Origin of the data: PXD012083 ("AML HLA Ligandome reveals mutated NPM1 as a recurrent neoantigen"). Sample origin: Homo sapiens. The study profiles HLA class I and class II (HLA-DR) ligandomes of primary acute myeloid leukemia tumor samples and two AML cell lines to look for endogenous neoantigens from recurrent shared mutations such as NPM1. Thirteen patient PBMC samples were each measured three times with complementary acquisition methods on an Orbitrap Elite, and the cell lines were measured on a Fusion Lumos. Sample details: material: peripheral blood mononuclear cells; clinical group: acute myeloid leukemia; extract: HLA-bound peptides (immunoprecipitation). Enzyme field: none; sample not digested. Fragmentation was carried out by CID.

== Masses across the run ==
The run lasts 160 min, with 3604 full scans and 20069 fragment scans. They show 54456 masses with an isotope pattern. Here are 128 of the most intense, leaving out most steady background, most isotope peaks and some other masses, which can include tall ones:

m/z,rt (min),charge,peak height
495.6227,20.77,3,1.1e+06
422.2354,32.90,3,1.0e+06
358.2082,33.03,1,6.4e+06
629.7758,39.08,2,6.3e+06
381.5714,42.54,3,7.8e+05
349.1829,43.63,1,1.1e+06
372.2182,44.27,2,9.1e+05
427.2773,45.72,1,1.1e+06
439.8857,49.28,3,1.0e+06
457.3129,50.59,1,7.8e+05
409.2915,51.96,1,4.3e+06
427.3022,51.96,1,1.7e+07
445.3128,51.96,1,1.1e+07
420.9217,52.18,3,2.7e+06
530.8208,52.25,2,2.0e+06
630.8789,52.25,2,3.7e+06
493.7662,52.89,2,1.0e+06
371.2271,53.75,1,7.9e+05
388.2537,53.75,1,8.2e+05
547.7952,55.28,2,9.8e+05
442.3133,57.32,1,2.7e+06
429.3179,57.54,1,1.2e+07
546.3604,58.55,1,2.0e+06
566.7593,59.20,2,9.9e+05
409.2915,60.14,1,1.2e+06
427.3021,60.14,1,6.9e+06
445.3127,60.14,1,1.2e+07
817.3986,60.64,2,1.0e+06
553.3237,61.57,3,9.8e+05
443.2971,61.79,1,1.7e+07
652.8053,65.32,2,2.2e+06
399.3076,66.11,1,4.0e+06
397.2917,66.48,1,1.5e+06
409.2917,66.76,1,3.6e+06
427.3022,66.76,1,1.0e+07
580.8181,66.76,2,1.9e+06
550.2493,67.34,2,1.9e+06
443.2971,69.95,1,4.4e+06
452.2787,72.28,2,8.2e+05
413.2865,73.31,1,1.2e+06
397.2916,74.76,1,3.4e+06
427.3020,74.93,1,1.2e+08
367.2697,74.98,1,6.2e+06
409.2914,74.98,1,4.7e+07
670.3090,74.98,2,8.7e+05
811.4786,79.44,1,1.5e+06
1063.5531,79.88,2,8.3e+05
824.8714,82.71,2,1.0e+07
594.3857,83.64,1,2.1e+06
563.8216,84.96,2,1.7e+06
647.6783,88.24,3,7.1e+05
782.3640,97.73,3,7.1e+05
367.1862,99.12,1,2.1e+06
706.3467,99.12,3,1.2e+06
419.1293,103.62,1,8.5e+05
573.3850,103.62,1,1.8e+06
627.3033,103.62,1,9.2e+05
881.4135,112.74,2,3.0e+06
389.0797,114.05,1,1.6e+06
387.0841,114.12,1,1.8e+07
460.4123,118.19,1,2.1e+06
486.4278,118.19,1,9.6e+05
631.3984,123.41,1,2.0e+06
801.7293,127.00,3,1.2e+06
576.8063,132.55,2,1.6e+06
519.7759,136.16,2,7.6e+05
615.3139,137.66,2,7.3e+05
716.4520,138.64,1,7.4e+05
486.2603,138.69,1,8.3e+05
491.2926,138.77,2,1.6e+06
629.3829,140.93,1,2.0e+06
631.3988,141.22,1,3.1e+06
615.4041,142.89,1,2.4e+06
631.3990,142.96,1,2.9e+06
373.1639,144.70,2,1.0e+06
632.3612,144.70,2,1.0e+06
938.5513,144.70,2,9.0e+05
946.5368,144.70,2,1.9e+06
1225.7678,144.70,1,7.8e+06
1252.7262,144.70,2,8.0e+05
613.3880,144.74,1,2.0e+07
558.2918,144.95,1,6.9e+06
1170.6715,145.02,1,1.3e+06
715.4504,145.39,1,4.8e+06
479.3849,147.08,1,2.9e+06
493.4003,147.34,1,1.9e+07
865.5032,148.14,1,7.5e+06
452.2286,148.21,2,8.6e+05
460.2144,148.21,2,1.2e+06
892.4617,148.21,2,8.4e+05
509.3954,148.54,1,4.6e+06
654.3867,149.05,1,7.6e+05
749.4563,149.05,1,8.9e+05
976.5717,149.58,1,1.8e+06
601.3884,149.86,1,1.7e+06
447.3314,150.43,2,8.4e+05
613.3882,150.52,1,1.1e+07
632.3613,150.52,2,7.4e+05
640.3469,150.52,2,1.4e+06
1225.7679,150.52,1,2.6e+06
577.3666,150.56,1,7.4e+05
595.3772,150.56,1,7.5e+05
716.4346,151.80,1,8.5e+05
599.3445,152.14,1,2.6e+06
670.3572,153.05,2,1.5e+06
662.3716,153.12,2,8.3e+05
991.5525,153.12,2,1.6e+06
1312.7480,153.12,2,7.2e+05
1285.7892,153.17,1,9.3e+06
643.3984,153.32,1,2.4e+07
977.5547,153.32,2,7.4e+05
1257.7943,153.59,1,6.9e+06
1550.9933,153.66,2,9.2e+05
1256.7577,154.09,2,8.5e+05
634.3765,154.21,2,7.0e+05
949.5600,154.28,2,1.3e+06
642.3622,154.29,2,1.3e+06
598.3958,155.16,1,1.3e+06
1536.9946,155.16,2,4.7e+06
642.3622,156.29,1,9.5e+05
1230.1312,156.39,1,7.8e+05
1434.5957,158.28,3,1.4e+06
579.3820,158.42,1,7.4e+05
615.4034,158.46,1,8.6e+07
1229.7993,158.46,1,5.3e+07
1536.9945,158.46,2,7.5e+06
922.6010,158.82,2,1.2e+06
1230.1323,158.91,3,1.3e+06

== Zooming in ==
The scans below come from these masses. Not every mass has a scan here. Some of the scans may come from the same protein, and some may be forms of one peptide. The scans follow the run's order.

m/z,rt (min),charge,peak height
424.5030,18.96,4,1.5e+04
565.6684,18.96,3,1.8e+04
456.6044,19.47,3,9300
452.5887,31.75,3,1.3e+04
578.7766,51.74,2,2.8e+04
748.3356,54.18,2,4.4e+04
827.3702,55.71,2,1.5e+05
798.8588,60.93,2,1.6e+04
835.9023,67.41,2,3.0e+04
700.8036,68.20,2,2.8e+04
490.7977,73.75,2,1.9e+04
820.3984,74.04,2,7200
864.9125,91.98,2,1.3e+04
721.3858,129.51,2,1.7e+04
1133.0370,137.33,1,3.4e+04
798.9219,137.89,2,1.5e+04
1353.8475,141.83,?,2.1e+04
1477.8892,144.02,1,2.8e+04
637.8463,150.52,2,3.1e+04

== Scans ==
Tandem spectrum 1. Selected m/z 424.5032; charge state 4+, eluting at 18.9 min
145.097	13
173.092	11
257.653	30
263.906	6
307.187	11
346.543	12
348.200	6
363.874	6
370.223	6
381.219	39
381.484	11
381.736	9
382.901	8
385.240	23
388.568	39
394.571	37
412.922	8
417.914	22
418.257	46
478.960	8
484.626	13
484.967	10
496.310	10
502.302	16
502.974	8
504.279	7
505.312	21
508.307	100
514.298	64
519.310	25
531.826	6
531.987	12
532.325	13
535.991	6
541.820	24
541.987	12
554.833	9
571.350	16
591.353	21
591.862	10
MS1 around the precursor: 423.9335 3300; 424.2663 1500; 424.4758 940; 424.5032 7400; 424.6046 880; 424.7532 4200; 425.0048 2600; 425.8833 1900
Top candidate: TAASKKAPAQKVPAQKA
Assignment confidence: very high
Lower-ranked matches: none in contention
What each peak is:
a2	145.097
b2	173.092
y5²⁺	257.653
y6²⁺	307.187
y10³⁺	346.543
y11³⁺	370.223
y15⁴⁺	381.484
y15⁴⁺ M+1	381.736
b12³⁺	394.571
y12³⁺	412.922
y14³⁺	484.626
y15³⁺	508.307
y5	514.298
y10²⁺	519.310
y16³⁺	531.987
y16³⁺ M+1	532.325
b16³⁺	535.991
b11²⁺	541.820
y11²⁺	554.833
b12²⁺	591.353

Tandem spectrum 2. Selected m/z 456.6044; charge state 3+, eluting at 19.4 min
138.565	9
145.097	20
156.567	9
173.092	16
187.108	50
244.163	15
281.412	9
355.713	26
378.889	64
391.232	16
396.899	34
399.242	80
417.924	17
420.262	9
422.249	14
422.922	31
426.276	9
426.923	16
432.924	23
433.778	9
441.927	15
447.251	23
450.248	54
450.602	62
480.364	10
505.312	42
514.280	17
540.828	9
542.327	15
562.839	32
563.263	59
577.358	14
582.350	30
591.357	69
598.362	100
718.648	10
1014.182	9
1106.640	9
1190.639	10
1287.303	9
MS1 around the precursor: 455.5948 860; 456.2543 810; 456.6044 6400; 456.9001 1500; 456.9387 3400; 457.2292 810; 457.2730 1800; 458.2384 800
Compared with scan 1, the neutral mass is about 327.19 Da lighter. The peaks in common include that scan's b2 and b12²⁺. Shifted by that mass, divided by the ion's charge: scan 1's y5 to 187.108 (y2 here), y10²⁺ to 355.713 (y7²⁺ here), y11²⁺ to 391.232 (y8²⁺ here), y15³⁺ to 399.242 (y12³⁺ here), y16³⁺ to 422.922 (y13³⁺ here).
Top candidate: TAASKKAPAQKVPA
Assignment confidence: high
Lower-ranked matches: none in contention
What each peak is:
a2	145.097
b2	173.092
y2	187.108
y7²⁺	355.713
y8²⁺	391.232
y12³⁺	399.242
y13³⁺	422.922
precursor-H2O³⁺	450.602
y5	542.327
y11²⁺	562.839
b12-H2O²⁺	582.350
b12²⁺	591.357
y12²⁺	598.362

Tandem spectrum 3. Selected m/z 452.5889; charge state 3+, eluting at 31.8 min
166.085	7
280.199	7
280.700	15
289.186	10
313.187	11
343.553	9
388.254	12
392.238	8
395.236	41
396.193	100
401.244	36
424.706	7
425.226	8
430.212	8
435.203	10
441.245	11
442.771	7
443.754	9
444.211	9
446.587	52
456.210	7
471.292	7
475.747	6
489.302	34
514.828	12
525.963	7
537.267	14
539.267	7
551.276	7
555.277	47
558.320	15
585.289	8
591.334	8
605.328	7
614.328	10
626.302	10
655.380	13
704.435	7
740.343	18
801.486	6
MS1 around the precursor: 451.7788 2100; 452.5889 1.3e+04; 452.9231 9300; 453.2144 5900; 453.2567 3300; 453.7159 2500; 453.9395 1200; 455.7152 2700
Top candidate: [-17.0265]-QTDKVPSKTVAAK
Assignment confidence: very high
Lower-ranked matches: none in contention
What each peak is:
y3	289.186
internal PSK	313.187
y10³⁺	343.553
y4	388.254
y8-H2O²⁺	392.238
y8²⁺	401.244
b8-H2O²⁺	425.226
precursor-H2O³⁺	446.587
b4	456.210
y5-H2O	471.292
b9-H2O²⁺	475.747
y5	489.302
y10²⁺	514.828
b5-H2O	537.267
b5	555.277
b12²⁺	605.328
y7	704.435
y8	801.486

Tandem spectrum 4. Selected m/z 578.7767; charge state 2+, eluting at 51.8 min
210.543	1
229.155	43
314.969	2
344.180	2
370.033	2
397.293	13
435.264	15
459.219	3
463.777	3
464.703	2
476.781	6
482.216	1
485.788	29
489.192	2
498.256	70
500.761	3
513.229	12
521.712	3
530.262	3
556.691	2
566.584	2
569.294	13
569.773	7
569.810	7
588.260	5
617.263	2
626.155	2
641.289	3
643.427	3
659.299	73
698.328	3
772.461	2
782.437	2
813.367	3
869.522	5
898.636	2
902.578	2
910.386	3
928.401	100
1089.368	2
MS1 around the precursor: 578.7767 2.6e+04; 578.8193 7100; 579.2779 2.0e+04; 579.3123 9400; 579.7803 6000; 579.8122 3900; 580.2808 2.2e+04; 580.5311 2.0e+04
Top candidate: KSQDEAPGDPI
Assignment confidence: very high
Lower-ranked matches: none in contention
What each peak is:
y2	229.155
y3	344.180
b4	459.219
b9²⁺	464.703
y5	498.256
b10²⁺	513.229
y6	569.294
precursor-H2O²⁺	569.773
b5	588.260
b6-H2O	641.289
b6	659.299
y7	698.328
b8	813.367
b9-H2O	910.386
b9	928.401

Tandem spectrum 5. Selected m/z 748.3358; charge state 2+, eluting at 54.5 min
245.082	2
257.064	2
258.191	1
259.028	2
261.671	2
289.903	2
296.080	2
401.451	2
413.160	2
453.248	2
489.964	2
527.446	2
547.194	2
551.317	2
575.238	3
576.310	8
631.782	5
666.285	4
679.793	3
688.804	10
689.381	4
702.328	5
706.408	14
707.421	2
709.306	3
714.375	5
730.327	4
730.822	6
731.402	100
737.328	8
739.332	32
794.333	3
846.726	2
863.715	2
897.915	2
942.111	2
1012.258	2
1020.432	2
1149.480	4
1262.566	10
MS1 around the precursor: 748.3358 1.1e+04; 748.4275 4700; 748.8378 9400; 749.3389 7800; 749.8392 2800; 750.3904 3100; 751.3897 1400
Top candidate: HGTPGSEAGPEELNT
Assignment confidence: very high
Lower-ranked matches: none in contention
What each peak is:
b12²⁺	575.238
b13²⁺	631.782
b7	666.285
b14-H2O²⁺	679.793
b14²⁺	688.804
y6	702.328
b8	737.328
precursor-H2O²⁺	739.332
b9	794.333
b11	1020.432
b12	1149.480
b13	1262.566

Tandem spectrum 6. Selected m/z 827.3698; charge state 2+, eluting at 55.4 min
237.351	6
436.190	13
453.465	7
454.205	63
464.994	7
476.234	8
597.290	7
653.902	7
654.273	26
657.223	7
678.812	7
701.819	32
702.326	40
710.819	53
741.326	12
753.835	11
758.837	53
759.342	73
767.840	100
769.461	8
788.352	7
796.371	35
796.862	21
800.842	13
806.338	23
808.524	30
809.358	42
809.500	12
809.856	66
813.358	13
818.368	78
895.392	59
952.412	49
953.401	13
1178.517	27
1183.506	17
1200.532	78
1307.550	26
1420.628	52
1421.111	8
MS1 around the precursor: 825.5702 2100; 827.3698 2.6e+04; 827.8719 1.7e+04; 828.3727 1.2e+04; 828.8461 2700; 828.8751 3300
Relative to scan 5, this peptide measures about 158.07 Da heavier. Shared peaks include that scan's y6. Moved by the same mass, divided by the ion's charge: scan 5's b8 to 895.392 (b10 here), b9 to 952.412 (b11 here), b11 to 1178.517 (b13 here), b12 to 1307.550 (b14 here), b12²⁺ to 654.273 (b14²⁺ here).
Top candidate: SAHGTPGSEAGPEELNT
Assignment confidence: high
Lower-ranked matches: none in contention
What each peak is:
b5-H2O	436.190
b5	454.205
y4	476.234
b14²⁺	654.273
b15-H2O²⁺	701.819
y6	702.326
b15²⁺	710.819
b16-H2O²⁺	758.837
y7	759.342
b16²⁺	767.840
b9-H2O	806.338
y8-NH3	813.358
precursor-H2O²⁺	818.368
b10	895.392
b11	952.412
b13	1178.517
y12-NH3	1183.506
y12	1200.532
b14	1307.550
b15	1420.628

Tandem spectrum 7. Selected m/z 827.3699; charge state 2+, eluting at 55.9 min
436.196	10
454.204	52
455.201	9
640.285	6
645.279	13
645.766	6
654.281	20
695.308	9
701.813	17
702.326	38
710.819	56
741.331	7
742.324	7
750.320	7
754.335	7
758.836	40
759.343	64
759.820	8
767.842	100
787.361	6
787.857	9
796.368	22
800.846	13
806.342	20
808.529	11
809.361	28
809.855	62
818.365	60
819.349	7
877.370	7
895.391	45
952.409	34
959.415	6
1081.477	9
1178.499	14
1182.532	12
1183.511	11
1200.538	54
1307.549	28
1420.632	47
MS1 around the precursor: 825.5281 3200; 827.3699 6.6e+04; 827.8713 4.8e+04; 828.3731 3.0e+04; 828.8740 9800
Same precursor as scan 6 and at about the same time. The peaks in common include that scan's b14, b14²⁺, b15, b15²⁺, b16²⁺, y6, y7 and y12.
Top candidate: SAHGTPGSEAGPEELNT
Assignment confidence: very high
Lower-ranked matches: none in contention
What each peak is:
b5-H2O	436.196
b5	454.204
b14-H2O²⁺	645.279
b14²⁺	654.281
b8	695.308
b15-H2O²⁺	701.813
y6	702.326
b15²⁺	710.819
y7-H2O	741.331
y7-NH3	742.324
b16-H2O²⁺	758.836
y7	759.343
b16²⁺	767.842
b9-H2O	806.342
precursor-H2O²⁺	818.365
b10-H2O	877.370
b10	895.391
b11	952.409
y9	959.415
b13	1178.499
y12-H2O	1182.532
y12-NH3	1183.511
y12	1200.538
b14	1307.549
b15	1420.632

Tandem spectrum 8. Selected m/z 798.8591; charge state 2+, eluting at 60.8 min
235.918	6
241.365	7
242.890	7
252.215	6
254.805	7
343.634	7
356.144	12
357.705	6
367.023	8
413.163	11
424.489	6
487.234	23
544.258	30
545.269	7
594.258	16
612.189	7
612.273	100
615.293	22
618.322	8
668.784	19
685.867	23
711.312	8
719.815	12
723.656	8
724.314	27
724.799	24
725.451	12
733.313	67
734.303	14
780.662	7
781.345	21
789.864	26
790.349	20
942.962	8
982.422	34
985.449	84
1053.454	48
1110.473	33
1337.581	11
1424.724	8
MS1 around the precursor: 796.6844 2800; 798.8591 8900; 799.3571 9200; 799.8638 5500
Top candidate: SASAHGTPGSEAGPEEL
Assignment confidence: high
Lower-ranked matches: none in contention
What each peak is:
internal PEE	356.144
internal GPEE	413.163
y4	487.234
y5	544.258
b7-H2O	594.258
b7	612.273
y6	615.293
b15²⁺	668.784
y15²⁺	719.815
b16-H2O²⁺	724.314
b16²⁺	733.313
precursor-H2O²⁺	789.864
precursor-NH3²⁺	790.349
b11	982.422
y10	985.449
b12	1053.454
b13	1110.473

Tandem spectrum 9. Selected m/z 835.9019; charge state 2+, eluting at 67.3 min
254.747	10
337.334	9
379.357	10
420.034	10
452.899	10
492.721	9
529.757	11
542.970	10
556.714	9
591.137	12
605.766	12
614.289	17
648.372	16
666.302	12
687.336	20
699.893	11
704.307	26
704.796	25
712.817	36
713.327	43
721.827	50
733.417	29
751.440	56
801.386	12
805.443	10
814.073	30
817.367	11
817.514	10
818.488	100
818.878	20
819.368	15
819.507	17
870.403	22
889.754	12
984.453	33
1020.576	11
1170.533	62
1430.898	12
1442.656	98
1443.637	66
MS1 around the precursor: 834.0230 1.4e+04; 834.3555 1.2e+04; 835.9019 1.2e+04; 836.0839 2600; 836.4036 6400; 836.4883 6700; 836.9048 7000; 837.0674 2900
Top candidate: RQTNNQQNWGSQPI
Assignment confidence: high
Lower-ranked matches: none in contention
What each peak is:
b8²⁺	492.721
b10-NH3²⁺	605.766
b5	614.289
y6	687.336
b12-H2O²⁺	712.817
b12-NH3²⁺	713.327
b12²⁺	721.827
y7	801.386
b7	870.403
b8	984.453
b9	1170.533
b12	1442.656

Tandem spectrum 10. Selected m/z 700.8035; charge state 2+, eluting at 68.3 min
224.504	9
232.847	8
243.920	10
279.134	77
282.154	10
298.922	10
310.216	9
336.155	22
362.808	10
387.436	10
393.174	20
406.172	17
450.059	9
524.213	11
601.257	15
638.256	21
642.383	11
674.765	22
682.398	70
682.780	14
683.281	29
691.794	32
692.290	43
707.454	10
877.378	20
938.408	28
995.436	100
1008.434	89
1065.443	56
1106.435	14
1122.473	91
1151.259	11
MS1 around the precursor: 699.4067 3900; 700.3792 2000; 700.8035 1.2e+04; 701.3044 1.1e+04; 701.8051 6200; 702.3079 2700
Top candidate: no confident match
Part of the spectrum fits: SGNFGGSRNMGGPY (2+), giving y2 279.134, y3 336.155, y4 393.174, b4 406.172, y6 638.256, y10 995.436, b10 1008.434, b12 1122.473

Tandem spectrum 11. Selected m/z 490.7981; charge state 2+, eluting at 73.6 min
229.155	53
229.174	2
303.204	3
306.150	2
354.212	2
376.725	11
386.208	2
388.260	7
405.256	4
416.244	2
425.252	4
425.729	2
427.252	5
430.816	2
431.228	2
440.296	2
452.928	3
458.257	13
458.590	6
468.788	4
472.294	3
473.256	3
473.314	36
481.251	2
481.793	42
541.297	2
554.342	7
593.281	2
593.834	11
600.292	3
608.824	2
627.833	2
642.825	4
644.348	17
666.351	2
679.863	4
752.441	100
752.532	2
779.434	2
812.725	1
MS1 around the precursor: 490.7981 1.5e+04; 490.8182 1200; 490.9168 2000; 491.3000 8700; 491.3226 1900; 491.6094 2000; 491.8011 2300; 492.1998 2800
Top candidate: RAVLNPTPI
Assignment confidence: moderate
Lower-ranked matches: none in contention
What each peak is:
y2	229.155
b7²⁺	376.725
b8-H2O²⁺	416.244
b8²⁺	425.252
y4	427.252
b4	440.296
precursor-H2O²⁺	481.793
y5	541.297
b5	554.342
b7	752.441

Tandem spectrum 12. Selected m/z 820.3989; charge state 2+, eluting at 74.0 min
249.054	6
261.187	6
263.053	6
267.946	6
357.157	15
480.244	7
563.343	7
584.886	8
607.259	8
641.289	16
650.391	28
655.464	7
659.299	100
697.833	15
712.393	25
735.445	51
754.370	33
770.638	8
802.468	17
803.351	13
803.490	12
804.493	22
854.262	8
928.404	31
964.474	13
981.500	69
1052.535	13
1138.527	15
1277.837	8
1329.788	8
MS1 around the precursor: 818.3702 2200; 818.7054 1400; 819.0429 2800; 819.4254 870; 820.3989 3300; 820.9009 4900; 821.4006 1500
Relative to scan 4, this peptide measures about 483.24 Da heavier. Recurring here: that scan's b6 and b9. Shifted by that mass: that scan's y2 to 712.393 (y6 here), y5 to 981.500 (y9 here), y6 to 1052.535 (y10 here).
Top candidate: KSQDEAPGDPIQQLN
Assignment confidence: high
Lower-ranked matches: none in contention
What each peak is:
internal PGDPI	480.244
b6-H2O	641.289
b6	659.299
b13²⁺	697.833
y6	712.393
b14²⁺	754.370
b9	928.404
y9-NH3	964.474
y9	981.500
y10	1052.535
b11	1138.527

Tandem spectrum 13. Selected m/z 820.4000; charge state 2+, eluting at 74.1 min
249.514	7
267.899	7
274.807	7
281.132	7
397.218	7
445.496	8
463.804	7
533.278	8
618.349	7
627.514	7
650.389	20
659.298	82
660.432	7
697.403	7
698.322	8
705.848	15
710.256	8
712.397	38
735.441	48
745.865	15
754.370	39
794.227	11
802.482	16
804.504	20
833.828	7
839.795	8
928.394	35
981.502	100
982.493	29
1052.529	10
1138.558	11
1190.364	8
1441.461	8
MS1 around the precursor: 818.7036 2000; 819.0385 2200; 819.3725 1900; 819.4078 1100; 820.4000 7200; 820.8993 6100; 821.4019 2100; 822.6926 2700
The same precursor as scan 12 and at about the same time. Shared peaks include that scan's b6, b9, b14²⁺, y6, y9 and y10.
Top candidate: KSQDEAPGDPIQQLN
Assignment confidence: high
Lower-ranked matches: none in contention
What each peak is:
b6	659.298
y6	712.397
b14-NH3²⁺	745.865
b14²⁺	754.370
b9	928.394
y9	981.502
y10	1052.529
b11	1138.558

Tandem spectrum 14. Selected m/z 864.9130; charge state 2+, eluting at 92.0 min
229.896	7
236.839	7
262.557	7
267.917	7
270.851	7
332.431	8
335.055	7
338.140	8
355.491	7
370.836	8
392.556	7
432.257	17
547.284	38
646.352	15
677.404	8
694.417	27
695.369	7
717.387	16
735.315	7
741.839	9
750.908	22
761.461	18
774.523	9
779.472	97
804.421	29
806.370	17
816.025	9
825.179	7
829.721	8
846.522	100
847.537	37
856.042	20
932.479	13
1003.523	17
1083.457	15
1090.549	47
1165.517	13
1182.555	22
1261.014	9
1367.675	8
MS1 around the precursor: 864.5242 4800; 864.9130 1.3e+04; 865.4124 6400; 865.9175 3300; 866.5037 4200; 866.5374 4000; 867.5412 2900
Top candidate: VFDNYSAQSAVDGRTV
Assignment confidence: very high
Lower-ranked matches: none in contention
What each peak is:
y4	432.257
y5	547.284
y6	646.352
y7	717.387
y14²⁺	741.839
y8	804.421
b15²⁺	806.370
y9	932.479
y10	1003.523
b10	1083.457
y11	1090.549
b11-NH3	1165.517
b11	1182.555
y13	1367.675

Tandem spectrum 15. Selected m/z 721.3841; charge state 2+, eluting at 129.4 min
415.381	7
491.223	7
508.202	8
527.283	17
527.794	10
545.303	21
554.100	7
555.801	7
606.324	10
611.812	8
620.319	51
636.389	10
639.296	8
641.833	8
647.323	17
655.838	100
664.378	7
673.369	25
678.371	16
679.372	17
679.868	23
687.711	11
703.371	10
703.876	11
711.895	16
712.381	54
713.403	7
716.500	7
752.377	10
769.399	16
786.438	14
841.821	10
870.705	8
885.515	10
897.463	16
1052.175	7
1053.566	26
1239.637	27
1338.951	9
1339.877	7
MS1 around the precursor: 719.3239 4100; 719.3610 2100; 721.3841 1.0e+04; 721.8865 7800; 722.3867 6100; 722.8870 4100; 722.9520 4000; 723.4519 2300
Top candidate: ANIEEVLQRGEAL
Assignment confidence: very high
Lower-ranked matches: none in contention
What each peak is:
b9²⁺	527.283
y5	545.303
b10²⁺	555.801
b11-NH3²⁺	611.812
b11²⁺	620.319
b6-NH3	639.296
b12-NH3²⁺	647.323
b12²⁺	655.838
y6	673.369
precursor-H2O²⁺	712.381
b7-NH3	752.377
b7	769.399
y7	786.438
y8	885.515
b8	897.463
b9	1053.566
b11	1239.637

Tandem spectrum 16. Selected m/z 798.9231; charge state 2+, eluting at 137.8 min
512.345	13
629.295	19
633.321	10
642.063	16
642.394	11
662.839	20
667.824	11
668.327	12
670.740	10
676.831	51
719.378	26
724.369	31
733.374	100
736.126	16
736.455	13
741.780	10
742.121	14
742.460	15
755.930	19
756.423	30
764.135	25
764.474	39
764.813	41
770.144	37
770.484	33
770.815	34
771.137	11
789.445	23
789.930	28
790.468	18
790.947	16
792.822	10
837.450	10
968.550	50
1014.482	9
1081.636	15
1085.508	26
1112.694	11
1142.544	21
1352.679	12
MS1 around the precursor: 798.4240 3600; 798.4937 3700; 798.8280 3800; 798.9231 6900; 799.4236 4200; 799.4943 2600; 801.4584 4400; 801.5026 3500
Top candidate: AEEWLGGRDAGPLLI
Assignment confidence: very high
Lower-ranked matches: none in contention
What each peak is:
y5	512.345
b5	629.295
b13-H2O²⁺	667.824
b13-NH3²⁺	668.327
b13²⁺	676.831
b14-H2O²⁺	724.369
b14²⁺	733.374
precursor-H2O²⁺	789.930
y10	968.550
b9	1014.482
y11	1081.636
b10	1085.508
b11	1142.544
b13	1352.679

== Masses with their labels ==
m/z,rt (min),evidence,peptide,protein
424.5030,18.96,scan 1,TAASKKAPAQKVPAQKA,RPL14
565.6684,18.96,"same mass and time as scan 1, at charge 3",TAASKKAPAQKVPAQKA,RPL14
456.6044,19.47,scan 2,TAASKKAPAQKVPA,RPL14
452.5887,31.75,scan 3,[-17.0265]-QTDKVPSKTVAAK,TOP2B
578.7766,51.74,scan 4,KSQDEAPGDPI,FERMT3
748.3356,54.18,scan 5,HGTPGSEAGPEELNT,MS4A3
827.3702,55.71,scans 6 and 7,SAHGTPGSEAGPEELNT,MS4A3
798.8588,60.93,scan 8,SASAHGTPGSEAGPEEL,MS4A3
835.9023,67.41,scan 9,RQTNNQQNWGSQPI,HNRNPR
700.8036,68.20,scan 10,no label,-
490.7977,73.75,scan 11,RAVLNPTPI (uncertain),"RHOG, if the peptide is right"
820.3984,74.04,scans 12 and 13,KSQDEAPGDPIQQLN,FERMT3
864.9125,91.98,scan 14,VFDNYSAQSAVDGRTV,RHOG
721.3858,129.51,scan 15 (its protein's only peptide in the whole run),ANIEEVLQRGEAL,SEC22B (rests on one peptide)
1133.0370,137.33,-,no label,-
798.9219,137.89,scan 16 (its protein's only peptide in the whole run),AEEWLGGRDAGPLLI,CORO1A (rests on one peptide)
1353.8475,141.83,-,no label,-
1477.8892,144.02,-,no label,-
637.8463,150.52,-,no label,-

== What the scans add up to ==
- Scans 1 and 2: 2 peptides of Large ribosomal subunit protein eL14 (RPL14, P50914). These scans cover residues 167-183 of its 215 residues.
- Scans 4, 12 and 13: 2 peptides of Fermitin family homolog 3 (FERMT3, Q86UX7). These scans cover residues 389-403 of its 667 residues.
- Scans 5, 6, 7 and 8: 3 peptides of Membrane-spanning 4-domains subfamily A member 3 (MS4A3, Q96HJ5). These scans cover residues 13-31 of its 214 residues.